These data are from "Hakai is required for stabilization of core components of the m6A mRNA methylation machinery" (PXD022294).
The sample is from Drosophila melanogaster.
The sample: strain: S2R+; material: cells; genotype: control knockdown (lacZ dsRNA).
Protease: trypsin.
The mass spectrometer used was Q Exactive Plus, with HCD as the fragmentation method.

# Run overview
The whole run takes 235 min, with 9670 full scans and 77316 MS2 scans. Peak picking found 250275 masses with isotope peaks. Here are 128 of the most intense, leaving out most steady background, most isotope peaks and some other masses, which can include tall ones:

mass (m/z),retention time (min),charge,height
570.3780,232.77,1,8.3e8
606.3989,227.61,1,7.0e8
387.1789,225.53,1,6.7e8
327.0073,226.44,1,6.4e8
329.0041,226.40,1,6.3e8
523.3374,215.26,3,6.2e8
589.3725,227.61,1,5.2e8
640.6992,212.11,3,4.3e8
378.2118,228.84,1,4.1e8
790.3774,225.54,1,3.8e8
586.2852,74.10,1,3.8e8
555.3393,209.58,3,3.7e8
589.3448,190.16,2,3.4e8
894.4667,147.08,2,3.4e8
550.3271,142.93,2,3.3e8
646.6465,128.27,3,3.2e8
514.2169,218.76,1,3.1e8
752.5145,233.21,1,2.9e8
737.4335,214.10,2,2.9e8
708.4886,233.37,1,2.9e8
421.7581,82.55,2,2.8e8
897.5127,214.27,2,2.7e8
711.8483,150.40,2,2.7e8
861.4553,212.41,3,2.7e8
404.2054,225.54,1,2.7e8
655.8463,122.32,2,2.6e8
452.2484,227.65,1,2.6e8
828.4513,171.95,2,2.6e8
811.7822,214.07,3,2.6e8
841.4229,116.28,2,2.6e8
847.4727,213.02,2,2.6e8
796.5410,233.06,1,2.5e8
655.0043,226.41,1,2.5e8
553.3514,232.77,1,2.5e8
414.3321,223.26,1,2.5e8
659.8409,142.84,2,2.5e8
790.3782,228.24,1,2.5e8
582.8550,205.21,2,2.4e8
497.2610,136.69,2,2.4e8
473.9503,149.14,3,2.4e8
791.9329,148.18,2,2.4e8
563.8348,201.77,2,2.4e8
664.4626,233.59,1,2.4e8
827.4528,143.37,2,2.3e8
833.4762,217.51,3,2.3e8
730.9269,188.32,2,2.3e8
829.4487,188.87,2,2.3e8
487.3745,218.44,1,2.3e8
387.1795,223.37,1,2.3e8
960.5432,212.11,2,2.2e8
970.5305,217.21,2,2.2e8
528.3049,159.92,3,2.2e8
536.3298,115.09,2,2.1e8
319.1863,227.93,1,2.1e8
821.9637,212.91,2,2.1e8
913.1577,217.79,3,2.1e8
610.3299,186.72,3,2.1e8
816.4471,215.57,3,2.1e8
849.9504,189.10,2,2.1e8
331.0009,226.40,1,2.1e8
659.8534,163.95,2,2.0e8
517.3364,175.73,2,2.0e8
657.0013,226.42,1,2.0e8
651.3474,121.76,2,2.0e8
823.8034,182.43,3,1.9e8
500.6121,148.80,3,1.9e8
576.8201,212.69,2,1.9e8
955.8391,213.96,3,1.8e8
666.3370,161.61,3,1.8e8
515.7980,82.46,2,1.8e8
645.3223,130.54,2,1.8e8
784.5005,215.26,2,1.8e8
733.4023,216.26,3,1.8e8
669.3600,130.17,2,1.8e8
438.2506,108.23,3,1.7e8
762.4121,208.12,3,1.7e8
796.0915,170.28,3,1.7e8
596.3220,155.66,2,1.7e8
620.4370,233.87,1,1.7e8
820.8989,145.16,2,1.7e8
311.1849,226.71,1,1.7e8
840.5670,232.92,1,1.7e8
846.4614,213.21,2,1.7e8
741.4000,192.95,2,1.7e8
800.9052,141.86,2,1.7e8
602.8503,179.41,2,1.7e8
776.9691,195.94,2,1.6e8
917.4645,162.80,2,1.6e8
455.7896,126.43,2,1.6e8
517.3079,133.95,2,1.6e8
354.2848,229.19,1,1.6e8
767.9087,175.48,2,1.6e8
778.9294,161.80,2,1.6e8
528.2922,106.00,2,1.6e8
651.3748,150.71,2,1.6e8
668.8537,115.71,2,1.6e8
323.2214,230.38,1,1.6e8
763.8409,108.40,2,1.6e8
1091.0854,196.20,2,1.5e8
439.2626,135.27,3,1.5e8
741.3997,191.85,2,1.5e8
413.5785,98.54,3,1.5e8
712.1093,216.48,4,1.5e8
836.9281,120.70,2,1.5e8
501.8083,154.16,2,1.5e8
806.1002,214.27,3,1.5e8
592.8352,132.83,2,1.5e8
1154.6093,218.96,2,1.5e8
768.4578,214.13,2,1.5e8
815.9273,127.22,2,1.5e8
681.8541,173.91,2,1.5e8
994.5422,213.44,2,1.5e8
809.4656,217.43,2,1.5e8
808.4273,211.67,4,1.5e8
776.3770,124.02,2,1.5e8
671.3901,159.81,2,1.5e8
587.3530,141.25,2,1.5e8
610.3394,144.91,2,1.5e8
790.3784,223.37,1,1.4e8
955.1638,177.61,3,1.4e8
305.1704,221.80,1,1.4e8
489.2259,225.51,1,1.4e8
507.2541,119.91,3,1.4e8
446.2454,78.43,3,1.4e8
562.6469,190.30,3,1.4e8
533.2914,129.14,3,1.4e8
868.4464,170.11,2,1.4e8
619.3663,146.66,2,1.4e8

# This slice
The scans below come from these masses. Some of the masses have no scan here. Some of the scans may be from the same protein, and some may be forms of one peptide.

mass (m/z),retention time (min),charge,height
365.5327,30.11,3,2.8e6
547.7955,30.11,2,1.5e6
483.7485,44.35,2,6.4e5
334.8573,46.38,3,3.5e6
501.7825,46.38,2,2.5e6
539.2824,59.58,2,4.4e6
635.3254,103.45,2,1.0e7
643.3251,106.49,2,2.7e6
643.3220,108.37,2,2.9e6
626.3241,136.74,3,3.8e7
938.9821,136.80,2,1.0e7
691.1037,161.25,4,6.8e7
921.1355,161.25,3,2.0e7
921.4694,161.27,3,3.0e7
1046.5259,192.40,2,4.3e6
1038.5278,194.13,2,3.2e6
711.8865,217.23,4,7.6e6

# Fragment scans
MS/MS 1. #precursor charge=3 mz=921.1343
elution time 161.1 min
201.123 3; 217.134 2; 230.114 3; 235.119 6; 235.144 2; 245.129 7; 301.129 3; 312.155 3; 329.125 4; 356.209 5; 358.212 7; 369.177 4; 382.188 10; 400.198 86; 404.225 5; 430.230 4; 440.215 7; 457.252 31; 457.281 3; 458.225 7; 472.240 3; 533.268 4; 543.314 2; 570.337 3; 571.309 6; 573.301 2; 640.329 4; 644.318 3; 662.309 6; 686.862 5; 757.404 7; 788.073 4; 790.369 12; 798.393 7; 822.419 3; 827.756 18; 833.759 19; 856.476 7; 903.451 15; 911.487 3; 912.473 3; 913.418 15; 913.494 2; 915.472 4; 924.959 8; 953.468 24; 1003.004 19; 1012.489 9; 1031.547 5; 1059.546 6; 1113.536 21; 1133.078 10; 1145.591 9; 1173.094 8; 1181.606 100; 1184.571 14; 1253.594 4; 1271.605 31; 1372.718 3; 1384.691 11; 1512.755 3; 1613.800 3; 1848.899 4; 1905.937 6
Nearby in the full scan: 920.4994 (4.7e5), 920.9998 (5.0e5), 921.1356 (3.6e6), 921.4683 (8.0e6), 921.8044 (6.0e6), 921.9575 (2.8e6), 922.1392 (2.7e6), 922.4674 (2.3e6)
Top candidate: VYHPFIVGPYSENLNKLQEETGAR - 0.99
Marked peaks:
201.123 3 <?>; 217.134 2 <?>; 230.114 3 <int(TGA)>; 235.119 6 <int(HP)>; 235.144 2 <a2+>; 245.129 7 <b2-H2O+>; 301.129 3 <int(YH)>; 312.155 3 <?>; 329.125 4 <?>; 356.209 5 <?>; 358.212 7 <int(PFI)>; 369.177 4 <?>; 382.188 10 <b3-H2O+>; 400.198 86 <b3+>; 404.225 5 <y4+>; 430.230 4 <?>; 440.215 7 <?>; 457.252 31 <b8++>; 457.281 3 <int(PFIV)>; 458.225 7 <?>; 472.240 3 <?>; 533.268 4 <y5+>; 543.314 2 <?>; 570.337 3 <?>; 571.309 6 <?>; 573.301 2 <y10++>; 640.329 4 <?>; 644.318 3 <b5+>; 662.309 6 <y6+>; 686.862 5 <y12++>; 757.404 7 <b6+>; 788.073 4 <y21+++>; 790.369 12 <y7+>; 798.393 7 <?>; 822.419 3 <?>; 827.756 18 <?>; 833.759 19 <y22+++>; 856.476 7 <b7+>; 903.451 15 <y8+>; 911.487 3 <?>; 912.473 3 <?>; 913.418 15 <?>; 913.494 2 <b8+>; 915.472 4 <?>; 924.959 8 <y16++>; 953.468 24 <y17++>; 1003.004 19 <y18++>; 1012.489 9 <?>; 1031.547 5 <y9+>; 1059.546 6 <y19++>; 1113.536 21 <?>; 1133.078 10 <y20++>; 1145.591 9 <y10+>; 1173.094 8 <y21-NH3++>; 1181.606 100 <y21++>; 1184.571 14 <?>; 1253.594 4 <?>; 1271.605 31 <?>; 1372.718 3 <y12+>; 1384.691 11 <?>; 1512.755 3 <?>; 1613.800 3 <?>; 1848.899 4 <y16+>; 1905.937 6 <y17+>

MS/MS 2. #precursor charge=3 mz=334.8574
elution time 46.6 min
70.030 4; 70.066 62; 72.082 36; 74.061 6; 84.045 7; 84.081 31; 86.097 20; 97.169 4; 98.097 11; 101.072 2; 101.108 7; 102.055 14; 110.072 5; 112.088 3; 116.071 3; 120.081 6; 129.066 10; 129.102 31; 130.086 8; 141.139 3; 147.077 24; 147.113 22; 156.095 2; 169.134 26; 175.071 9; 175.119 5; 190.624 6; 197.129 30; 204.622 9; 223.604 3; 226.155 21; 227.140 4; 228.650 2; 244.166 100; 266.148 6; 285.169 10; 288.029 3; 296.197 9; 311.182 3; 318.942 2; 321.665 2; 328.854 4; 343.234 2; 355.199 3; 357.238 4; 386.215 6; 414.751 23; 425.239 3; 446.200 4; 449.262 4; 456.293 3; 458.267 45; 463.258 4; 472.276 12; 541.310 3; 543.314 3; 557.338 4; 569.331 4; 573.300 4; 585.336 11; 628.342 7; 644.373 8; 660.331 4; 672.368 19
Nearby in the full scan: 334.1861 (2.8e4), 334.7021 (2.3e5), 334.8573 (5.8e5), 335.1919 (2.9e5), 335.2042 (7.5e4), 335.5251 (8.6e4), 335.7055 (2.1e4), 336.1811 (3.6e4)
Top candidate: SSDRITVPK - 0.99
Marked peaks:
70.030 4 <?>; 70.066 62 <Imm-P>; 72.082 36 <Imm-V>; 74.061 6 <y1++>; 84.045 7 <?>; 84.081 31 <Imm-K-NH3>; 86.097 20 <Imm-L/I>; 97.169 4 <?>; 98.097 11 <?>; 101.072 2 <?>; 101.108 7 <Imm-K>; 102.055 14 <?>; 110.072 5 <?>; 112.088 3 <Imm-R-NH3>; 116.071 3 <?>; 120.081 6 <?>; 129.066 10 <?>; 129.102 31 <y1-H2O+>; 130.086 8 <y1-NH3+>; 141.139 3 <?>; 147.077 24 <a2+>; 147.113 22 <y1+>; 156.095 2 <?>; 169.134 26 <int(VP-CO)>; 175.071 9 <b2+>; 175.119 5 <?>; 190.624 6 <?>; 197.129 30 <int(VP)>; 204.622 9 <?>; 223.604 3 <b4++>; 226.155 21 <y2-H2O+>; 227.140 4 <y2-NH3+>; 228.650 2 <?>; 244.166 100 <y2+>; 266.148 6 <?>; 285.169 10 <?>; 288.029 3 <?>; 296.197 9 <?>; 311.182 3 <?>; 318.942 2 <?>; 321.665 2 <b6-H2O++>; 328.854 4 <p-H2O+++>; 343.234 2 <y3+>; 355.199 3 <?>; 357.238 4 <y6++>; 386.215 6 <?>; 414.751 23 <y7++>; 425.239 3 <?>; 446.200 4 <b4+>; 449.262 4 <y8-H2O++>; 456.293 3 <?>; 458.267 45 <y8++>; 463.258 4 <?>; 472.276 12 <?>; 541.310 3 <?>; 543.314 3 <?>; 557.338 4 <?>; 569.331 4 <?>; 573.300 4 <?>; 585.336 11 <?>; 628.342 7 <?>; 644.373 8 <?>; 660.331 4 <b6+>; 672.368 19 <?>

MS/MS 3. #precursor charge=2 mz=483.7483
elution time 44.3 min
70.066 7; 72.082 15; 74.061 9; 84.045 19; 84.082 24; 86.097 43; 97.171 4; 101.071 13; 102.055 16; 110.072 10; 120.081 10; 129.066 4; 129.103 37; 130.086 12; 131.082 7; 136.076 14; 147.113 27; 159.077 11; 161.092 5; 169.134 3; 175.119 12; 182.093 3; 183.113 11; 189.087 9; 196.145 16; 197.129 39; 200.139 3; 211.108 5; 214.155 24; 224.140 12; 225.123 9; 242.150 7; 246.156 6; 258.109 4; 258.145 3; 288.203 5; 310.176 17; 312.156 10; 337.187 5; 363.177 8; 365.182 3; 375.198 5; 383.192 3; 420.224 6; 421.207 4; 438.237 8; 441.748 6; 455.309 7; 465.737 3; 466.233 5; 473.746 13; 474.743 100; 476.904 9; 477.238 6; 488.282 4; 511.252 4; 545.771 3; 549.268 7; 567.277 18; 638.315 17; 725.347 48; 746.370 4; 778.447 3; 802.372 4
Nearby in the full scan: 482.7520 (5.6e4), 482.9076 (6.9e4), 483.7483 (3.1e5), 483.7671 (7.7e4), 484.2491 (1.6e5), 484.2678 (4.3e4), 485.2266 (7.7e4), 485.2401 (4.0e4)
Top candidate: QLSAEQYK - 0.99
Marked peaks:
70.066 7 <?>; 72.082 15 <?>; 74.061 9 <?>; 84.045 19 <Imm-E-H2O>; 84.082 24 <Imm-K-NH3>; 86.097 43 <Imm-L/I>; 97.171 4 <?>; 101.071 13 <a1+>; 102.055 16 <Imm-E>; 110.072 10 <?>; 120.081 10 <?>; 129.066 4 <?>; 129.103 37 <y1-H2O+>; 130.086 12 <y1-NH3+>; 131.082 7 <int(SA-CO)>; 136.076 14 <Imm-Y>; 147.113 27 <y1+>; 159.077 11 <int(SA)>; 161.092 5 <?>; 169.134 3 <?>; 175.119 12 <?>; 182.093 3 <?>; 183.113 11 <?>; 189.087 9 <?>; 196.145 16 <?>; 197.129 39 <?>; 200.139 3 <?>; 211.108 5 <?>; 214.155 24 <a2+>; 224.140 12 <b2-H2O+>; 225.123 9 <b2-NH3+>; 242.150 7 <b2+>; 246.156 6 <?>; 258.109 4 <int(EQ)>; 258.145 3 <?>; 288.203 5 <?>; 310.176 17 <y2+>; 312.156 10 <b3-NH3+>; 337.187 5 <?>; 363.177 8 <y6++>; 365.182 3 <?>; 375.198 5 <?>; 383.192 3 <b4-NH3+>; 420.224 6 <y3-H2O+>; 421.207 4 <y3-NH3+>; 438.237 8 <y3+>; 441.748 6 <?>; 455.309 7 <?>; 465.737 3 <?>; 466.233 5 <?>; 473.746 13 <?>; 474.743 100 <p-H2O++>; 476.904 9 <?>; 477.238 6 <?>; 488.282 4 <?>; 511.252 4 <b5-H2O+>; 545.771 3 <?>; 549.268 7 <y4-H2O+>; 567.277 18 <y4+>; 638.315 17 <y5+>; 725.347 48 <y6+>; 746.370 4 <?>; 778.447 3 <?>; 802.372 4 <b7-H2O+>

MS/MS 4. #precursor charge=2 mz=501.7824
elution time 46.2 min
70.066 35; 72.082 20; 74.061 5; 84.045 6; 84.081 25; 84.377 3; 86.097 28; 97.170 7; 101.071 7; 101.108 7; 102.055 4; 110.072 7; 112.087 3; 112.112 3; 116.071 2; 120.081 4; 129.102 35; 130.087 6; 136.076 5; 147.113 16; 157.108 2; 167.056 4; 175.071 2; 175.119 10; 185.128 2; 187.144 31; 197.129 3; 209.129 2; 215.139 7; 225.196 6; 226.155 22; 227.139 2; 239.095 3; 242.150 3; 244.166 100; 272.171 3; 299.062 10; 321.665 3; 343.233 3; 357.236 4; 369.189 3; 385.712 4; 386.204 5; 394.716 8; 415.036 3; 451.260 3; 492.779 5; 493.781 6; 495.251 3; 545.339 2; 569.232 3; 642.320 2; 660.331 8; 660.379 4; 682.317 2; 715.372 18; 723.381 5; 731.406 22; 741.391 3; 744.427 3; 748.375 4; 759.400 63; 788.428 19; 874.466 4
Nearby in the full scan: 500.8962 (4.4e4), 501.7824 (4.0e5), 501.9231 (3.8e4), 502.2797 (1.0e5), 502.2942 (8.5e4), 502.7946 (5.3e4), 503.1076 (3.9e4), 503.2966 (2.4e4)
Same neutral mass as scan 2, in a different charge state and at about the same time. The peaks in common include scan 2's b2+, b6+, y1+, y2+, y3+ and y6++.
Top candidate: SSDRITVPK - 0.99
Marked peaks:
70.066 35 <Imm-P>; 72.082 20 <Imm-V>; 74.061 5 <Imm-T>; 84.045 6 <?>; 84.081 25 <Imm-K-NH3>; 84.377 3 <?>; 86.097 28 <Imm-L/I>; 97.170 7 <?>; 101.071 7 <?>; 101.108 7 <Imm-K>; 102.055 4 <?>; 110.072 7 <?>; 112.087 3 <Imm-R-NH3>; 112.112 3 <?>; 116.071 2 <?>; 120.081 4 <?>; 129.102 35 <y1-H2O+>; 130.087 6 <y1-NH3+>; 136.076 5 <?>; 147.113 16 <y1+>; 157.108 2 <?>; 167.056 4 <?>; 175.071 2 <b2+>; 175.119 10 <?>; 185.128 2 <?>; 187.144 31 <int(IT-CO)>; 197.129 3 <int(VP)>; 209.129 2 <?>; 215.139 7 <int(IT)>; 225.196 6 <?>; 226.155 22 <y2-H2O+>; 227.139 2 <y2-NH3+>; 239.095 3 <?>; 242.150 3 <?>; 244.166 100 <y2+>; 272.171 3 <?>; 299.062 10 <?>; 321.665 3 <b6-H2O++>; 343.233 3 <y3+>; 357.236 4 <y6++>; 369.189 3 <?>; 385.712 4 <?>; 386.204 5 <?>; 394.716 8 <?>; 415.036 3 <?>; 451.260 3 <?>; 492.779 5 <p-H2O++>; 493.781 6 <?>; 495.251 3 <?>; 545.339 2 <?>; 569.232 3 <?>; 642.320 2 <b6-H2O+>; 660.331 8 <b6+>; 660.379 4 <?>; 682.317 2 <?>; 715.372 18 <?>; 723.381 5 <?>; 731.406 22 <a7+>; 741.391 3 <b7-H2O+>; 744.427 3 <?>; 748.375 4 <?>; 759.400 63 <b7+>; 788.428 19 <?>; 874.466 4 <?>

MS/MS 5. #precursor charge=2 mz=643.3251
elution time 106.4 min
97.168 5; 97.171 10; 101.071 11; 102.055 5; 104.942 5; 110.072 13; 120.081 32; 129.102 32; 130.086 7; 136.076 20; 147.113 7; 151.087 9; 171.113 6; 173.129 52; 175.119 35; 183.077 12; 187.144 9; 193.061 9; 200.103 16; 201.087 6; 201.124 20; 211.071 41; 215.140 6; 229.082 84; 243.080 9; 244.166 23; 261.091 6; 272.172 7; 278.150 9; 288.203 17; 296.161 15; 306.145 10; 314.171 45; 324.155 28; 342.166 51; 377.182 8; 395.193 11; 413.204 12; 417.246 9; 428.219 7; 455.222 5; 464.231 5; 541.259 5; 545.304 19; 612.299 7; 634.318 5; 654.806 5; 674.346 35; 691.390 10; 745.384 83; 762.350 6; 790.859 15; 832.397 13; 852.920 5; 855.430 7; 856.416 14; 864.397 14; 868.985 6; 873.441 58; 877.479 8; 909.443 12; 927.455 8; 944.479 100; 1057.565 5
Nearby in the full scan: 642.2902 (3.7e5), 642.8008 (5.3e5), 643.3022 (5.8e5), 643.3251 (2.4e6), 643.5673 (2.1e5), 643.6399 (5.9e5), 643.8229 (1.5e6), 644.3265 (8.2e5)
Top candidate: [Acetyl]-EGIAQAEQEIR - 0.80
Marked peaks:
97.168 5 <?>; 97.171 10 <?>; 101.071 11 <Imm-Q>; 102.055 5 <Imm-E>; 104.942 5 <?>; 110.072 13 <?>; 120.081 32 <?>; 129.102 32 <?>; 130.086 7 <?>; 136.076 20 <?>; 147.113 7 <?>; 151.087 9 <?>; 171.113 6 <int(GI)>; 173.129 52 <?>; 175.119 35 <y1+>; 183.077 12 <?>; 187.144 9 <?>; 193.061 9 <?>; 200.103 16 <int(AQ)>; 201.087 6 <a2+>; 201.124 20 <?>; 211.071 41 <b2-H2O+>; 215.140 6 <?>; 229.082 84 <b2+>; 243.080 9 <?>; 244.166 23 <?>; 261.091 6 <?>; 272.172 7 <?>; 278.150 9 <?>; 288.203 17 <y2+>; 296.161 15 <?>; 306.145 10 <?>; 314.171 45 <a3+>; 324.155 28 <b3-H2O+>; 342.166 51 <b3+>; 377.182 8 <?>; 395.193 11 <b4-H2O+>; 413.204 12 <b4+>; 417.246 9 <y3+>; 428.219 7 <y7-H2O++>; 455.222 5 <?>; 464.231 5 <y8-NH3++>; 541.259 5 <b5+>; 545.304 19 <y4+>; 612.299 7 <b6+>; 634.318 5 <p-H2O++>; 654.806 5 <?>; 674.346 35 <y5+>; 691.390 10 <?>; 745.384 83 <y6+>; 762.350 6 <?>; 790.859 15 <?>; 832.397 13 <?>; 852.920 5 <?>; 855.430 7 <y7-H2O+>; 856.416 14 <y7-NH3+>; 864.397 14 <?>; 868.985 6 <?>; 873.441 58 <y7+>; 877.479 8 <?>; 909.443 12 <?>; 927.455 8 <y8-NH3+>; 944.479 100 <y8+>; 1057.565 5 <y9+>

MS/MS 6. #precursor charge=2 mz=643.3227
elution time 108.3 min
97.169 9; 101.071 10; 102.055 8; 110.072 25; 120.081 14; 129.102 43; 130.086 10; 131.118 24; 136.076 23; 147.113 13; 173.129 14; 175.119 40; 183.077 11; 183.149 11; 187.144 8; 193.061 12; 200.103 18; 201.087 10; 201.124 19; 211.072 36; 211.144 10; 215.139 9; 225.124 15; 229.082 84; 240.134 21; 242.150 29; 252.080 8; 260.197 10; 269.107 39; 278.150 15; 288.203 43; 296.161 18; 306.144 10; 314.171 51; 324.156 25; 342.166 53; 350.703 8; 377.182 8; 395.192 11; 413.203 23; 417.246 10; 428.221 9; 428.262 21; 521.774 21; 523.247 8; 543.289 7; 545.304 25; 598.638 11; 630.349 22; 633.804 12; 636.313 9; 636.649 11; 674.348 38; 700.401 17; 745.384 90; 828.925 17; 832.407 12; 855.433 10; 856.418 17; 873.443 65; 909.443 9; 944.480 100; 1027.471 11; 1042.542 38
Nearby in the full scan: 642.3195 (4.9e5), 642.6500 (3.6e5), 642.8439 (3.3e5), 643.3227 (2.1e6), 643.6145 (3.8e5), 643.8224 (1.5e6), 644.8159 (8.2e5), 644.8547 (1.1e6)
Top candidate: [Acetyl]-EGIAQAEQEIR - 0.75
Marked peaks:
97.169 9 <?>; 101.071 10 <Imm-Q>; 102.055 8 <Imm-E>; 110.072 25 <?>; 120.081 14 <?>; 129.102 43 <?>; 130.086 10 <?>; 131.118 24 <?>; 136.076 23 <?>; 147.113 13 <?>; 173.129 14 <?>; 175.119 40 <y1+>; 183.077 11 <?>; 183.149 11 <?>; 187.144 8 <?>; 193.061 12 <?>; 200.103 18 <int(AQ)>; 201.087 10 <a2+>; 201.124 19 <?>; 211.072 36 <b2-H2O+>; 211.144 10 <?>; 215.139 9 <?>; 225.124 15 <?>; 229.082 84 <b2+>; 240.134 21 <?>; 242.150 29 <int(GIA)>; 252.080 8 <?>; 260.197 10 <?>; 269.107 39 <?>; 278.150 15 <?>; 288.203 43 <y2+>; 296.161 18 <?>; 306.144 10 <?>; 314.171 51 <a3+>; 324.156 25 <b3-H2O+>; 342.166 53 <b3+>; 350.703 8 <?>; 377.182 8 <?>; 395.192 11 <b4-H2O+>; 413.203 23 <b4+>; 417.246 10 <y3+>; 428.221 9 <y7-H2O++>; 428.262 21 <?>; 521.774 21 <?>; 523.247 8 <b5-H2O+>; 543.289 7 <?>; 545.304 25 <y4+>; 598.638 11 <?>; 630.349 22 <?>; 633.804 12 <?>; 636.313 9 <?>; 636.649 11 <?>; 674.348 38 <y5+>; 700.401 17 <?>; 745.384 90 <y6+>; 828.925 17 <?>; 832.407 12 <?>; 855.433 10 <y7-H2O+>; 856.418 17 <y7-NH3+>; 873.443 65 <y7+>; 909.443 9 <?>; 944.480 100 <y8+>; 1027.471 11 <?>; 1042.542 38 <?>

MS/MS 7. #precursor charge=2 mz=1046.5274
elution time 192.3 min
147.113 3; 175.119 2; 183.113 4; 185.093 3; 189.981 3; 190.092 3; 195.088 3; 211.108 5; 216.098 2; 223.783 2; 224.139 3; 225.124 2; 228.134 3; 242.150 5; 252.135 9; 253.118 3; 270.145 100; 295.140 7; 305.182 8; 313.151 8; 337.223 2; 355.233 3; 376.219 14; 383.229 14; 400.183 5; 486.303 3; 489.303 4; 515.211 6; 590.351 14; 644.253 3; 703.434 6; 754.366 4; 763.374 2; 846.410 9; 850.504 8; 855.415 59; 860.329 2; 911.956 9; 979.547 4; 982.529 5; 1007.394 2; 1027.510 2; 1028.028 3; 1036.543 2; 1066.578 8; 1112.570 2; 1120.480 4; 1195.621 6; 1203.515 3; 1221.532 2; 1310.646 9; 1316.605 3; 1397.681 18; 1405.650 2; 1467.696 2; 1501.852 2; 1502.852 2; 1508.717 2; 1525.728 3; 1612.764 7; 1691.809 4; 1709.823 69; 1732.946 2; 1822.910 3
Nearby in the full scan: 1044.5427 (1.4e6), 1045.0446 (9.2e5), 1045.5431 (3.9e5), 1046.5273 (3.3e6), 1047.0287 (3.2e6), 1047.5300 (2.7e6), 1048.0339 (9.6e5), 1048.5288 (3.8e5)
Top candidate: [Acetyl]-INIPSQSDESEFITIAGTK - 0.60
Marked peaks:
147.113 3 <y1+>; 175.119 2 <?>; 183.113 4 <?>; 185.093 3 <int(PS)>; 189.981 3 <?>; 190.092 3 <?>; 195.088 3 <?>; 211.108 5 <?>; 216.098 2 <int(SQ)>; 223.783 2 <?>; 224.139 3 <?>; 225.124 2 <?>; 228.134 3 <int(NI)>; 242.150 5 <a2+>; 252.135 9 <b2-H2O+>; 253.118 3 <b2-NH3+>; 270.145 100 <b2+>; 295.140 7 <int(PSQ-H2O)>; 305.182 8 <y3+>; 313.151 8 <int(PSQ)>; 337.223 2 <?>; 355.233 3 <a3+>; 376.219 14 <y4+>; 383.229 14 <b3+>; 400.183 5 <int(PSQS)>; 486.303 3 <?>; 489.303 4 <y5+>; 515.211 6 <int(PSQSD)>; 590.351 14 <y6+>; 644.253 3 <int(PSQSDE)>; 703.434 6 <y7+>; 754.366 4 <y14-H2O++>; 763.374 2 <y14++>; 846.410 9 <y16-H2O++>; 850.504 8 <y8+>; 855.415 59 <y16++>; 860.329 2 <?>; 911.956 9 <y17++>; 979.547 4 <y9+>; 982.529 5 <?>; 1007.394 2 <?>; 1027.510 2 <?>; 1028.028 3 <?>; 1036.543 2 <?>; 1066.578 8 <y10+>; 1112.570 2 <?>; 1120.480 4 <?>; 1195.621 6 <y11+>; 1203.515 3 <?>; 1221.532 2 <?>; 1310.646 9 <y12+>; 1316.605 3 <?>; 1397.681 18 <y13+>; 1405.650 2 <?>; 1467.696 2 <?>; 1501.852 2 <?>; 1502.852 2 <?>; 1508.717 2 <y14-NH3+>; 1525.728 3 <y14+>; 1612.764 7 <y15+>; 1691.809 4 <y16-H2O+>; 1709.823 69 <y16+>; 1732.946 2 <?>; 1822.910 3 <y17+>

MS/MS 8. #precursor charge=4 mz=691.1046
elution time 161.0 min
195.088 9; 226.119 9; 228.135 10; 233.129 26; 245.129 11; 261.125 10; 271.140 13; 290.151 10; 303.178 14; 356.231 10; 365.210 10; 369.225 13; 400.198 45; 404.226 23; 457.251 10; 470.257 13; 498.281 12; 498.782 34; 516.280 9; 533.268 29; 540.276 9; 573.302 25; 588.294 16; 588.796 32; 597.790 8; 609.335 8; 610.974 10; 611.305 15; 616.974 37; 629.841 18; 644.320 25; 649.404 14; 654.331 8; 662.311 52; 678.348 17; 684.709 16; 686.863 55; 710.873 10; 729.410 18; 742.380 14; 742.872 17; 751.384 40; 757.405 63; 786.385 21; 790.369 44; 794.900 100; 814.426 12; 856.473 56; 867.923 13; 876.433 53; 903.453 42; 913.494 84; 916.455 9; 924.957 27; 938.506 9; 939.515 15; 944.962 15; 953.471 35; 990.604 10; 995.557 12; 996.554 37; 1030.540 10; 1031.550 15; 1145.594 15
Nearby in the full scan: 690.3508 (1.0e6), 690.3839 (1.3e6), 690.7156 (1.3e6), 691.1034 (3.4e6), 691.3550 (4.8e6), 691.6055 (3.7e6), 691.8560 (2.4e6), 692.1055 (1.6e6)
The same neutral mass as scan 1, at another charge and at about the same time. Recurring here: that scan's y7+, y8+, y9+, y10+, y10++, y12++, y16++ and y17++.
Top candidate: VYHPFIVGPYSENLNKLQEETGAR - 0.99
Marked peaks:
195.088 9 <?>; 226.119 9 <?>; 228.135 10 <int(NL)>; 233.129 26 <int(PY-CO)>; 245.129 11 <b2-H2O+>; 261.125 10 <int(PY)>; 271.140 13 <?>; 290.151 10 <?>; 303.178 14 <y3+>; 356.231 10 <int(LNK)>; 365.210 10 <?>; 369.225 13 <?>; 400.198 45 <b3+>; 404.226 23 <y4+>; 457.251 10 <b8++>; 470.257 13 <?>; 498.281 12 <?>; 498.782 34 <?>; 516.280 9 <y9++>; 533.268 29 <y5+>; 540.276 9 <?>; 573.302 25 <y10++>; 588.294 16 <?>; 588.796 32 <?>; 597.790 8 <?>; 609.335 8 <?>; 610.974 10 <?>; 611.305 15 <?>; 616.974 37 <y16+++>; 629.841 18 <y11++>; 644.320 25 <b5+>; 649.404 14 <?>; 654.331 8 <?>; 662.311 52 <y6+>; 678.348 17 <y12-NH3++>; 684.709 16 <?>; 686.863 55 <y12++>; 710.873 10 <?>; 729.410 18 <a6+>; 742.380 14 <y13-H2O++>; 742.872 17 <y13-NH3++>; 751.384 40 <y13++>; 757.405 63 <b6+>; 786.385 21 <y14-NH3++>; 790.369 44 <y7+>; 794.900 100 <y14++>; 814.426 12 <?>; 856.473 56 <b7+>; 867.923 13 <y15-NH3++>; 876.433 53 <y15++>; 903.453 42 <y8+>; 913.494 84 <b8+>; 916.455 9 <?>; 924.957 27 <y16++>; 938.506 9 <?>; 939.515 15 <?>; 944.962 15 <y17-NH3++>; 953.471 35 <y17++>; 990.604 10 <?>; 995.557 12 <?>; 996.554 37 <?>; 1030.540 10 <?>; 1031.550 15 <y9+>; 1145.594 15 <y10+>

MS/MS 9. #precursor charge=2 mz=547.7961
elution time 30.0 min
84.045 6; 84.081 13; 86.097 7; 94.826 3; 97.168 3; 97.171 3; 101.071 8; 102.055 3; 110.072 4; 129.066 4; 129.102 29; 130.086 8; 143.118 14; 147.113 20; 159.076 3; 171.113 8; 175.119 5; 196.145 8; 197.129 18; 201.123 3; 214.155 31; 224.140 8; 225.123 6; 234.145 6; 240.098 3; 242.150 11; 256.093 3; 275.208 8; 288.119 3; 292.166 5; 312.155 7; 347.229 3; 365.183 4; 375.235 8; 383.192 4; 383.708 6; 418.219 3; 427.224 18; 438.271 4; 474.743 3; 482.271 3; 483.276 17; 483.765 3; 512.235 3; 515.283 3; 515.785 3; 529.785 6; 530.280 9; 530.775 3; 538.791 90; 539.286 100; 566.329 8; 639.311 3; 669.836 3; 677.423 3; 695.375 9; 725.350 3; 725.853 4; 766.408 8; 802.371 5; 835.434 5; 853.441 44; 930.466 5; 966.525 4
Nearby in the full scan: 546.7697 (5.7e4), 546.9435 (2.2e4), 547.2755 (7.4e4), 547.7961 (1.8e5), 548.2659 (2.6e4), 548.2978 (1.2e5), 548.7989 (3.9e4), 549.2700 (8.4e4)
Relative to scan 3, this peptide measures about 128.10 Da heavier. Recurring here: that scan's b2+ and y1+. Shifted by that mass: scan 3's y2+ to 438.271 (y3+ here), y3+ to 566.329 (y4+ here), y4+ to 695.375 (y5+ here), y5+ to 766.408 (y6+ here), y6+ to 853.441 (y7+ here).
Top candidate: QLSAEQYKK - 0.99
Marked peaks:
84.045 6 <Imm-E-H2O>; 84.081 13 <Imm-K-NH3>; 86.097 7 <Imm-L/I>; 94.826 3 <?>; 97.168 3 <?>; 97.171 3 <?>; 101.071 8 <a1+>; 102.055 3 <Imm-E>; 110.072 4 <?>; 129.066 4 <?>; 129.102 29 <y1-H2O+>; 130.086 8 <y1-NH3+>; 143.118 14 <?>; 147.113 20 <y1+>; 159.076 3 <int(SA)>; 171.113 8 <?>; 175.119 5 <?>; 196.145 8 <?>; 197.129 18 <?>; 201.123 3 <int(LS)>; 214.155 31 <a2+>; 224.140 8 <b2-H2O+>; 225.123 6 <b2-NH3+>; 234.145 6 <?>; 240.098 3 <?>; 242.150 11 <b2+>; 256.093 3 <?>; 275.208 8 <y2+>; 288.119 3 <int(SAE)>; 292.166 5 <int(YK)>; 312.155 7 <b3-NH3+>; 347.229 3 <?>; 365.183 4 <?>; 375.235 8 <?>; 383.192 4 <b4-NH3+>; 383.708 6 <y6++>; 418.219 3 <y7-H2O++>; 427.224 18 <y7++>; 438.271 4 <y3+>; 474.743 3 <b8++>; 482.271 3 <?>; 483.276 17 <?>; 483.765 3 <y8++>; 512.235 3 <b5-NH3+>; 515.283 3 <?>; 515.785 3 <?>; 529.785 6 <?>; 530.280 9 <?>; 530.775 3 <?>; 538.791 90 <p-H2O++>; 539.286 100 <p-NH3++>; 566.329 8 <y4+>; 639.311 3 <b6-H2O+>; 669.836 3 <?>; 677.423 3 <?>; 695.375 9 <y5+>; 725.350 3 <?>; 725.853 4 <?>; 766.408 8 <y6+>; 802.371 5 <b7-H2O+>; 835.434 5 <y7-H2O+>; 853.441 44 <y7+>; 930.466 5 <b8-H2O+>; 966.525 4 <y8+>

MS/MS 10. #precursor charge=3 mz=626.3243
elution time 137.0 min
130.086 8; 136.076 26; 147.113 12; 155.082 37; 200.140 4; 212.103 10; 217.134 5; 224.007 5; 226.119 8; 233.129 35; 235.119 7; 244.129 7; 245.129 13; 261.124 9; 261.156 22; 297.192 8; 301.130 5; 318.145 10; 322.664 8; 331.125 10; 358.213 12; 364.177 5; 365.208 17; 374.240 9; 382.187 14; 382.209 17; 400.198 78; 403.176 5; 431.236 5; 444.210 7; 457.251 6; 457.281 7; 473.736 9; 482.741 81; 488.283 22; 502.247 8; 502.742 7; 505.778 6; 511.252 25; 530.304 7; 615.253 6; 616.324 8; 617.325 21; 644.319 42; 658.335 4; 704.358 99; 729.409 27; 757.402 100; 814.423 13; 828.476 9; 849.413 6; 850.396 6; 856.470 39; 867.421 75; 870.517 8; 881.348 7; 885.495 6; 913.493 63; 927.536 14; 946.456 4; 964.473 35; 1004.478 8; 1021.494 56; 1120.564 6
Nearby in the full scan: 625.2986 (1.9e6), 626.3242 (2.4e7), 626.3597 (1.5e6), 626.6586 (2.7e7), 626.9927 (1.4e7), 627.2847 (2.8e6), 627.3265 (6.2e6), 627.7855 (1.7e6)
Compared with scan 1, this peptide measures about 884.43 Da lighter. Shared peaks include scan 1's b3+, b5+, b6+, b7+, b8+ and b8++. Moved by the same mass, divided by the ion's charge: that scan's y9+ to 147.113 (y1+ here), y10+ to 261.156 (y2+ here), y12+ to 488.283 (y4+ here), y16+ to 964.473 (y8+ here), y16++ to 482.741 (y8++ here).
Top candidate: VYHPFIVGPYSENLNK - 0.99
Marked peaks:
130.086 8 <y1-NH3+>; 136.076 26 <Imm-Y>; 147.113 12 <y1+>; 155.082 37 <int(GP)>; 200.140 4 <?>; 212.103 10 <?>; 217.134 5 <?>; 224.007 5 <?>; 226.119 8 <?>; 233.129 35 <int(PY-CO)>; 235.119 7 <int(HP)>; 244.129 7 <y2-NH3+>; 245.129 13 <b2-H2O+>; 261.124 9 <int(PY)>; 261.156 22 <y2+>; 297.192 8 <?>; 301.130 5 <int(YH)>; 318.145 10 <int(GPY)>; 322.664 8 <b5++>; 331.125 10 <int(SEN)>; 358.213 12 <int(PFI)>; 364.177 5 <?>; 365.208 17 <?>; 374.240 9 <y3+>; 382.187 14 <b3-H2O+>; 382.209 17 <?>; 400.198 78 <b3+>; 403.176 5 <?>; 431.236 5 <?>; 444.210 7 <int(SENL)>; 457.251 6 <b8++>; 457.281 7 <int(PFIV)>; 473.736 9 <y8-H2O++>; 482.741 81 <y8++>; 488.283 22 <y4+>; 502.247 8 <y9-H2O++>; 502.742 7 <y9-NH3++>; 505.778 6 <b9++>; 511.252 25 <y9++>; 530.304 7 <?>; 615.253 6 <?>; 616.324 8 <a5+>; 617.325 21 <y5+>; 644.319 42 <b5+>; 658.335 4 <?>; 704.358 99 <y6+>; 729.409 27 <a6+>; 757.402 100 <b6+>; 814.423 13 <?>; 828.476 9 <a7+>; 849.413 6 <y7-H2O+>; 850.396 6 <y7-NH3+>; 856.470 39 <b7+>; 867.421 75 <y7+>; 870.517 8 <?>; 881.348 7 <?>; 885.495 6 <a8+>; 913.493 63 <b8+>; 927.536 14 <?>; 946.456 4 <y8-H2O+>; 964.473 35 <y8+>; 1004.478 8 <y9-NH3+>; 1021.494 56 <y9+>; 1120.564 6 <y10+>

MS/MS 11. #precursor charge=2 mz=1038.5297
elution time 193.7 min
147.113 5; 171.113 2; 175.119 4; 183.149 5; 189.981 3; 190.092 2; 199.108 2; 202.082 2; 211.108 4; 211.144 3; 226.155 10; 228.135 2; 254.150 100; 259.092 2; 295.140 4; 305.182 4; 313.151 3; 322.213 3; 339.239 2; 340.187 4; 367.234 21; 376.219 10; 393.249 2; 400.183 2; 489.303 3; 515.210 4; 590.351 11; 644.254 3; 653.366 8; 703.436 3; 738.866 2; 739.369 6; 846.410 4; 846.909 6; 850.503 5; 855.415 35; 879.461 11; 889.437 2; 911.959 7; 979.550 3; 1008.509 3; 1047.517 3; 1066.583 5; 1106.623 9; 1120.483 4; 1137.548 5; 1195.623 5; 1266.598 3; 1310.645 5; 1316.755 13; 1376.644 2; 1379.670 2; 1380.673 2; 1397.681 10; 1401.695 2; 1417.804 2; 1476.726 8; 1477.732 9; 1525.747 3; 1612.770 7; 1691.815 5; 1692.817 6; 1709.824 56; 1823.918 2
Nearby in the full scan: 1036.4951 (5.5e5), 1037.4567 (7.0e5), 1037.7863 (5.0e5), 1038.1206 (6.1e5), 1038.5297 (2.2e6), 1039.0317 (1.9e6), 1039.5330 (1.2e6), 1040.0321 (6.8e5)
Top candidate: [Delta:H(2)C(2)]-INIPSQSDESEFITIAGTK - 0.80
Marked peaks:
147.113 5 <y1+>; 171.113 2 <?>; 175.119 4 <?>; 183.149 5 <int(IP-CO)>; 189.981 3 <?>; 190.092 2 <?>; 199.108 2 <?>; 202.082 2 <?>; 211.108 4 <?>; 211.144 3 <int(IP)>; 226.155 10 <a2+>; 228.135 2 <int(NI)>; 254.150 100 <b2+>; 259.092 2 <?>; 295.140 4 <int(PSQ-H2O)>; 305.182 4 <y3+>; 313.151 3 <int(PSQ)>; 322.213 3 <?>; 339.239 2 <a3+>; 340.187 4 <?>; 367.234 21 <b3+>; 376.219 10 <y4+>; 393.249 2 <?>; 400.183 2 <int(PSQS)>; 489.303 3 <y5+>; 515.210 4 <int(PSQSD)>; 590.351 11 <y6+>; 644.254 3 <int(PSQSDE)>; 653.366 8 <?>; 703.436 3 <y7+>; 738.866 2 <?>; 739.369 6 <?>; 846.410 4 <y16-H2O++>; 846.909 6 <y16-NH3++>; 850.503 5 <y8+>; 855.415 35 <y16++>; 879.461 11 <?>; 889.437 2 <?>; 911.959 7 <y17++>; 979.550 3 <y9+>; 1008.509 3 <?>; 1047.517 3 <?>; 1066.583 5 <y10+>; 1106.623 9 <?>; 1120.483 4 <?>; 1137.548 5 <?>; 1195.623 5 <y11+>; 1266.598 3 <?>; 1310.645 5 <y12+>; 1316.755 13 <?>; 1376.644 2 <?>; 1379.670 2 <y13-H2O+>; 1380.673 2 <y13-H2O+ M+1>; 1397.681 10 <y13+>; 1401.695 2 <?>; 1417.804 2 <?>; 1476.726 8 <?>; 1477.732 9 <?>; 1525.747 3 <y14+>; 1612.770 7 <y15+>; 1691.815 5 <y16-H2O+>; 1692.817 6 <y16-H2O+ M+1>; 1709.824 56 <y16+>; 1823.918 2 <?>

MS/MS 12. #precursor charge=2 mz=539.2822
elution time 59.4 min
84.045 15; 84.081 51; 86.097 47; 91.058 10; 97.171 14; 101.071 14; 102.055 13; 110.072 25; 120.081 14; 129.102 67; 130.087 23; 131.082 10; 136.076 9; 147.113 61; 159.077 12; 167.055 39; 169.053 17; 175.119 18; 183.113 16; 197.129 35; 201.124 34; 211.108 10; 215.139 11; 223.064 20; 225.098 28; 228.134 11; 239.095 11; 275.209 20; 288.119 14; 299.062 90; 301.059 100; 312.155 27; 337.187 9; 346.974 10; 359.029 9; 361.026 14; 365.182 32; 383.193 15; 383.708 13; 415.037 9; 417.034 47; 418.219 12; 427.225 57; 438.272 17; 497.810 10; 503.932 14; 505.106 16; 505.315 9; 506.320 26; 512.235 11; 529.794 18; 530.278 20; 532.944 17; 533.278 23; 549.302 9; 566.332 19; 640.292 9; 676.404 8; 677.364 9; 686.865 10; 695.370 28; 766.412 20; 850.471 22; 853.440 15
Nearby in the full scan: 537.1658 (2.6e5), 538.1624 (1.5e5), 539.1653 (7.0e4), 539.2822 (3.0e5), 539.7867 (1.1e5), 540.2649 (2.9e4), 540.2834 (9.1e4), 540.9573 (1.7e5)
Relative to scan 9, the neutral mass is about 17.03 Da lighter. Shared peaks include scan 9's y2+, y3+, y4+, y5+, y6+, y6++, y7+ and y7++.
Top candidate: [Gln->pyro-Glu]-QLSAEQYKK - 0.99
Marked peaks:
84.045 15 <a1+>; 84.081 51 <Imm-K-NH3>; 86.097 47 <Imm-L/I>; 91.058 10 <?>; 97.171 14 <?>; 101.071 14 <Imm-Q>; 102.055 13 <Imm-E>; 110.072 25 <?>; 120.081 14 <?>; 129.102 67 <y1-H2O+>; 130.087 23 <y1-NH3+>; 131.082 10 <?>; 136.076 9 <Imm-Y>; 147.113 61 <y1+>; 159.077 12 <?>; 167.055 39 <?>; 169.053 17 <?>; 175.119 18 <?>; 183.113 16 <?>; 197.129 35 <a2+>; 201.124 34 <?>; 211.108 10 <?>; 215.139 11 <?>; 223.064 20 <?>; 225.098 28 <?>; 228.134 11 <?>; 239.095 11 <?>; 275.209 20 <y2+>; 288.119 14 <int(SAE)>; 299.062 90 <?>; 301.059 100 <?>; 312.155 27 <b3+>; 337.187 9 <?>; 346.974 10 <?>; 359.029 9 <?>; 361.026 14 <?>; 365.182 32 <b4-H2O+>; 383.193 15 <b4+>; 383.708 13 <y6++>; 415.037 9 <?>; 417.034 47 <?>; 418.219 12 <y7-H2O++>; 427.225 57 <y7++>; 438.272 17 <y3+>; 497.810 10 <?>; 503.932 14 <?>; 505.106 16 <?>; 505.315 9 <?>; 506.320 26 <?>; 512.235 11 <b5+>; 529.794 18 <?>; 530.278 20 <p-H2O++>; 532.944 17 <?>; 533.278 23 <?>; 549.302 9 <y4-NH3+>; 566.332 19 <y4+>; 640.292 9 <b6+>; 676.404 8 <?>; 677.364 9 <y5-H2O+>; 686.865 10 <?>; 695.370 28 <y5+>; 766.412 20 <y6+>; 850.471 22 <?>; 853.440 15 <y7+>

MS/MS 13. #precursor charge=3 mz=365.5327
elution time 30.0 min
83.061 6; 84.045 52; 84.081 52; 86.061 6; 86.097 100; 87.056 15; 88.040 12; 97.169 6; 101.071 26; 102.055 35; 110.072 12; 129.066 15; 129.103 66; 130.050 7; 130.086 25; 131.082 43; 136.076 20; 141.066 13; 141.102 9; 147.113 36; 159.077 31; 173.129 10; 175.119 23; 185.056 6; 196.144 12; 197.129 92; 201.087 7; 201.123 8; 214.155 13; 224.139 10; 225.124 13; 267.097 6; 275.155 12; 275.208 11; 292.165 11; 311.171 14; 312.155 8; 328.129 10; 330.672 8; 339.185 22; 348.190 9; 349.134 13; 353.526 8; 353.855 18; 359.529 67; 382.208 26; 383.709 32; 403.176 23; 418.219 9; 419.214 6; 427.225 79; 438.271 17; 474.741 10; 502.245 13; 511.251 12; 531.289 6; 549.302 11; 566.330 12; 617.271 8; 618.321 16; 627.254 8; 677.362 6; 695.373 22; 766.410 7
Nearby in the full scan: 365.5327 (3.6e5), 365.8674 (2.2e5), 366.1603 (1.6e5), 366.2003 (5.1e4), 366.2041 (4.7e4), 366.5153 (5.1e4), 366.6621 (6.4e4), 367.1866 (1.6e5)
The same neutral mass as scan 9, at another charge and at about the same time. Recurring here: scan 9's y1+, y2+, y3+, y4+, y5+, y6+, y6++ and y7++.
Top candidate: QLSAEQYKK - 0.99
Marked peaks:
83.061 6 <?>; 84.045 52 <Imm-E-H2O>; 84.081 52 <Imm-K-NH3>; 86.061 6 <?>; 86.097 100 <Imm-L/I>; 87.056 15 <?>; 88.040 12 <?>; 97.169 6 <?>; 101.071 26 <a1+>; 102.055 35 <Imm-E>; 110.072 12 <?>; 129.066 15 <?>; 129.103 66 <y1-H2O+>; 130.050 7 <?>; 130.086 25 <y1-NH3+>; 131.082 43 <int(SA-CO)>; 136.076 20 <Imm-Y>; 141.066 13 <int(SA-H2O)>; 141.102 9 <?>; 147.113 36 <y1+>; 159.077 31 <int(SA)>; 173.129 10 <int(LS-CO)>; 175.119 23 <?>; 185.056 6 <?>; 196.144 12 <?>; 197.129 92 <?>; 201.087 7 <int(AE)>; 201.123 8 <int(LS)>; 214.155 13 <a2+>; 224.139 10 <b2-H2O+>; 225.124 13 <b2-NH3+>; 267.097 6 <?>; 275.155 12 <y4-NH3++>; 275.208 11 <y2+>; 292.165 11 <int(YK)>; 311.171 14 <b3-H2O+>; 312.155 8 <b3-NH3+>; 328.129 10 <?>; 330.672 8 <?>; 339.185 22 <y5-H2O++>; 348.190 9 <y5++>; 349.134 13 <?>; 353.526 8 <?>; 353.855 18 <?>; 359.529 67 <p-H2O+++>; 382.208 26 <b4-H2O+>; 383.709 32 <y6++>; 403.176 23 <?>; 418.219 9 <y7-H2O++>; 419.214 6 <?>; 427.225 79 <y7++>; 438.271 17 <y3+>; 474.741 10 <b8++>; 502.245 13 <?>; 511.251 12 <b5-H2O+>; 531.289 6 <?>; 549.302 11 <y4-NH3+>; 566.330 12 <y4+>; 617.271 8 <?>; 618.321 16 <?>; 627.254 8 <?>; 677.362 6 <y5-H2O+>; 695.373 22 <y5+>; 766.410 7 <y6+>

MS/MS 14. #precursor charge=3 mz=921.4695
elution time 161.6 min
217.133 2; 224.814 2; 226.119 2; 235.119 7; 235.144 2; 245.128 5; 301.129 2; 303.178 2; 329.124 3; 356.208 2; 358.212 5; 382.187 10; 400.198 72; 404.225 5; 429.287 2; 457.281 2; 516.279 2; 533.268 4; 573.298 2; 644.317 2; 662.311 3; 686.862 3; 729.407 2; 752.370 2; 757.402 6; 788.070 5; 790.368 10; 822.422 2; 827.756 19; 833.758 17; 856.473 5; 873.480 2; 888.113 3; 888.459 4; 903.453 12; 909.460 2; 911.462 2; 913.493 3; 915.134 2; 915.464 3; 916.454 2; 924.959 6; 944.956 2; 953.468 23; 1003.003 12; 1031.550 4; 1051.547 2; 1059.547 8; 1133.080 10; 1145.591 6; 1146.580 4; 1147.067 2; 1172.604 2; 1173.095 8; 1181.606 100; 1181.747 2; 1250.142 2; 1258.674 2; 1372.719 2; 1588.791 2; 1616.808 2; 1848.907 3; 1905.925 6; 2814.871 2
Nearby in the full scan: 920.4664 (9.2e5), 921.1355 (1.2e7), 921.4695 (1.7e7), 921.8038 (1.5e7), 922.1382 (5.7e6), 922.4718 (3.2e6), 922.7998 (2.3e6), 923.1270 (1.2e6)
Top candidate: VYHPFIVGPYSENLNKLQEETGAR isolated at M+1 - 0.99
Marked peaks:
217.133 2 <?>; 224.814 2 <?>; 226.119 2 <?>; 235.119 7 <int(HP)>; 235.144 2 <a2+>; 245.128 5 <b2-H2O+>; 301.129 2 <int(YH)>; 303.178 2 <y3+>; 329.124 3 <?>; 356.208 2 <?>; 358.212 5 <int(PFI)>; 382.187 10 <b3-H2O+>; 400.198 72 <b3+>; 404.225 5 <y4+>; 429.287 2 <?>; 457.281 2 <int(PFIV)>; 516.279 2 <y9++>; 533.268 4 <y5+>; 573.298 2 <y10++>; 644.317 2 <b5+>; 662.311 3 <y6+>; 686.862 3 <y12++>; 729.407 2 <a6+>; 752.370 2 <b13++>; 757.402 6 <b6+>; 788.070 5 <y21+++>; 790.368 10 <y7+>; 822.422 2 <?>; 827.756 19 <?>; 833.758 17 <y22+++>; 856.473 5 <b7+>; 873.480 2 <?>; 888.113 3 <y23+++>; 888.459 4 <?>; 903.453 12 <y8+>; 909.460 2 <?>; 911.462 2 <?>; 913.493 3 <b8+>; 915.134 2 <p-H2O+++>; 915.464 3 <p-NH3+++>; 916.454 2 <?>; 924.959 6 <y16++>; 944.956 2 <y17-NH3++>; 953.468 23 <y17++>; 1003.003 12 <y18++>; 1031.550 4 <y9+>; 1051.547 2 <?>; 1059.547 8 <y19++>; 1133.080 10 <y20++>; 1145.591 6 <y10+>; 1146.580 4 <?>; 1147.067 2 <?>; 1172.604 2 <y21-H2O++>; 1173.095 8 <y21-NH3++>; 1181.606 100 <y21++>; 1181.747 2 <?>; 1250.142 2 <y22++>; 1258.674 2 <y11+>; 1372.719 2 <y12+>; 1588.791 2 <y14+>; 1616.808 2 <b14+>; 1848.907 3 <y16+>; 1905.925 6 <y17+>; 2814.871 2 <?>

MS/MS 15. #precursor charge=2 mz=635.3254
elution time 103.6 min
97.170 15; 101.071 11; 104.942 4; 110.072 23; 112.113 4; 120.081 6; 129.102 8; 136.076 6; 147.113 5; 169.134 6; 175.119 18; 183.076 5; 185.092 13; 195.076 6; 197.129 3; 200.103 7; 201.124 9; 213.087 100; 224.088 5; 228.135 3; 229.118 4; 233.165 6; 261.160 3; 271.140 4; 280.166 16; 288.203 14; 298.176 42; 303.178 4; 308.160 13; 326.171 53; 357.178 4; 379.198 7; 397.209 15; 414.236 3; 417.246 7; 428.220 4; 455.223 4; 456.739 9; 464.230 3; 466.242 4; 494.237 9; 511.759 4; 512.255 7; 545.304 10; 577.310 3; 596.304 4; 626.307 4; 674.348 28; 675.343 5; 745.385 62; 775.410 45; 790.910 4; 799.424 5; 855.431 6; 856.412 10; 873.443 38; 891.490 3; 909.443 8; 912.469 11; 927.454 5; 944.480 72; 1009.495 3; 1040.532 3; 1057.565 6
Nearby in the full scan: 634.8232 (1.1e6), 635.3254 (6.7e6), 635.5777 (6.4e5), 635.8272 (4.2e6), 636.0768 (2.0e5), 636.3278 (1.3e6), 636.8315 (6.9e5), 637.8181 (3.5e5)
Top candidate: [Delta:H(2)C(2)]-EGIAQAEQEIR - 0.80
Marked peaks:
97.170 15 <?>; 101.071 11 <Imm-Q>; 104.942 4 <?>; 110.072 23 <?>; 112.113 4 <?>; 120.081 6 <?>; 129.102 8 <?>; 136.076 6 <?>; 147.113 5 <?>; 169.134 6 <?>; 175.119 18 <y1+>; 183.076 5 <?>; 185.092 13 <a2+>; 195.076 6 <b2-H2O+>; 197.129 3 <?>; 200.103 7 <int(AQ)>; 201.124 9 <?>; 213.087 100 <b2+>; 224.088 5 <?>; 228.135 3 <?>; 229.118 4 <?>; 233.165 6 <?>; 261.160 3 <?>; 271.140 4 <int(AQA)>; 280.166 16 <?>; 288.203 14 <y2+>; 298.176 42 <a3+>; 303.178 4 <?>; 308.160 13 <b3-H2O+>; 326.171 53 <b3+>; 357.178 4 <?>; 379.198 7 <b4-H2O+>; 397.209 15 <b4+>; 414.236 3 <?>; 417.246 7 <y3+>; 428.220 4 <y7-H2O++>; 455.223 4 <?>; 456.739 9 <?>; 464.230 3 <y8-NH3++>; 466.242 4 <?>; 494.237 9 <?>; 511.759 4 <?>; 512.255 7 <?>; 545.304 10 <y4+>; 577.310 3 <?>; 596.304 4 <b6+>; 626.307 4 <?>; 674.348 28 <y5+>; 675.343 5 <?>; 745.385 62 <y6+>; 775.410 45 <?>; 790.910 4 <?>; 799.424 5 <?>; 855.431 6 <y7-H2O+>; 856.412 10 <y7-NH3+>; 873.443 38 <y7+>; 891.490 3 <?>; 909.443 8 <?>; 912.469 11 <?>; 927.454 5 <y8-NH3+>; 944.480 72 <y8+>; 1009.495 3 <?>; 1040.532 3 <y9-NH3+>; 1057.565 6 <y9+>

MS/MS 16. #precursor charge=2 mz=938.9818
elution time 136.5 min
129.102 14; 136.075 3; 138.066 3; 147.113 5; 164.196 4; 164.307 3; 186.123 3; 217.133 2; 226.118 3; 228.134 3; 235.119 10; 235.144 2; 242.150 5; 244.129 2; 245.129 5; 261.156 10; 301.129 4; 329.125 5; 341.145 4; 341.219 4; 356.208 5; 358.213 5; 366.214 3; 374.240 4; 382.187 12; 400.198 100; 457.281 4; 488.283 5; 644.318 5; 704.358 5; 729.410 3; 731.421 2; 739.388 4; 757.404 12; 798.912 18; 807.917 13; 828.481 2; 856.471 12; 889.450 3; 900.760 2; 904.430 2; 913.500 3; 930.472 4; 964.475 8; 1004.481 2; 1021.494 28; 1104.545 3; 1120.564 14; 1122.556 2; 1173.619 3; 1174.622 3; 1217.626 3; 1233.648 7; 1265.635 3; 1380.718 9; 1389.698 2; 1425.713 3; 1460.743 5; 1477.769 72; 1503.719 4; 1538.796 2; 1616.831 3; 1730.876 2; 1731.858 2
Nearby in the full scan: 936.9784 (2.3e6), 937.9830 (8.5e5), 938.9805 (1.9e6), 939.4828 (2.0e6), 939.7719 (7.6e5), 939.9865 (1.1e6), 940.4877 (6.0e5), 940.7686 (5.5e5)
The same neutral mass as scan 10, in a different charge state and at about the same time. Recurring here: that scan's y1+, y2+, y3+, y4+, y6+, y8+, y9+ and y10+.
Top candidate: VYHPFIVGPYSENLNK - 0.99
Marked peaks:
129.102 14 <y1-H2O+>; 136.075 3 <Imm-Y>; 138.066 3 <?>; 147.113 5 <y1+>; 164.196 4 <?>; 164.307 3 <?>; 186.123 3 <?>; 217.133 2 <?>; 226.118 3 <?>; 228.134 3 <int(NL)>; 235.119 10 <int(HP)>; 235.144 2 <a2+>; 242.150 5 <?>; 244.129 2 <y2-NH3+>; 245.129 5 <b2-H2O+>; 261.156 10 <y2+>; 301.129 4 <int(YH)>; 329.125 5 <?>; 341.145 4 <?>; 341.219 4 <?>; 356.208 5 <?>; 358.213 5 <int(PFI)>; 366.214 3 <?>; 374.240 4 <y3+>; 382.187 12 <b3-H2O+>; 400.198 100 <b3+>; 457.281 4 <int(PFIV)>; 488.283 5 <y4+>; 644.318 5 <b5+>; 704.358 5 <y6+>; 729.410 3 <a6+>; 731.421 2 <?>; 739.388 4 <y13++>; 757.404 12 <b6+>; 798.912 18 <y14-H2O++>; 807.917 13 <y14++>; 828.481 2 <a7+>; 856.471 12 <b7+>; 889.450 3 <y15++>; 900.760 2 <?>; 904.430 2 <?>; 913.500 3 <b8+>; 930.472 4 <p-NH3++>; 964.475 8 <y8+>; 1004.481 2 <?>; 1021.494 28 <y9+>; 1104.545 3 <?>; 1120.564 14 <y10+>; 1122.556 2 <?>; 1173.619 3 <b10+>; 1174.622 3 <b10+ M+1>; 1217.626 3 <?>; 1233.648 7 <y11+>; 1265.635 3 <?>; 1380.718 9 <y12+>; 1389.698 2 <?>; 1425.713 3 <?>; 1460.743 5 <y13-NH3+>; 1477.769 72 <y13+>; 1503.719 4 <b13+>; 1538.796 2 <?>; 1616.831 3 <?>; 1730.876 2 <?>; 1731.858 2 <?>

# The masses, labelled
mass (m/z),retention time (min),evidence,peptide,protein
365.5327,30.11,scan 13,QLSAEQYKK,Dp1
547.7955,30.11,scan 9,QLSAEQYKK,Dp1
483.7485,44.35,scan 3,QLSAEQYK,Dp1
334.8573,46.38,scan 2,SSDRITVPK,Dp1
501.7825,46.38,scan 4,SSDRITVPK,Dp1
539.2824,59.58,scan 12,[Gln->pyro-Glu]-QLSAEQYKK,Dp1
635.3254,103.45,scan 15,[Delta:H(2)C(2)]-EGIAQAEQEIR (uncertain),"Dp1, if the peptide is right"
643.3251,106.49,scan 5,[Acetyl]-EGIAQAEQEIR (uncertain),"Dp1, if the peptide is right"
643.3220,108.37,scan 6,[Acetyl]-EGIAQAEQEIR (uncertain),"Dp1, if the peptide is right"
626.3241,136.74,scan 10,VYHPFIVGPYSENLNK,Dp1
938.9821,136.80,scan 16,VYHPFIVGPYSENLNK,Dp1
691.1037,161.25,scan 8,VYHPFIVGPYSENLNKLQEETGAR,Dp1
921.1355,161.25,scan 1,VYHPFIVGPYSENLNKLQEETGAR,Dp1
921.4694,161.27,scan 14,VYHPFIVGPYSENLNKLQEETGAR isolated at M+1,Dp1
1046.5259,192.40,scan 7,[Acetyl]-INIPSQSDESEFITIAGTK (uncertain),"Dp1, if the peptide is right"
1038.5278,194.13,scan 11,[Delta:H(2)C(2)]-INIPSQSDESEFITIAGTK (uncertain),"Dp1, if the peptide is right"
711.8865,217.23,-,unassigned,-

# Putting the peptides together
- Scans 1, 2, 3, 4, 8, 9, 10, 12, 13, 14 and 16: 5 peptides of Dodeca-satellite-binding protein 1, isoform A (Dp1, Q7KN75). These scans cover residues 232-273 of its 1301 residues. Scans 5, 6, 7, 11 and 15 may belong here too.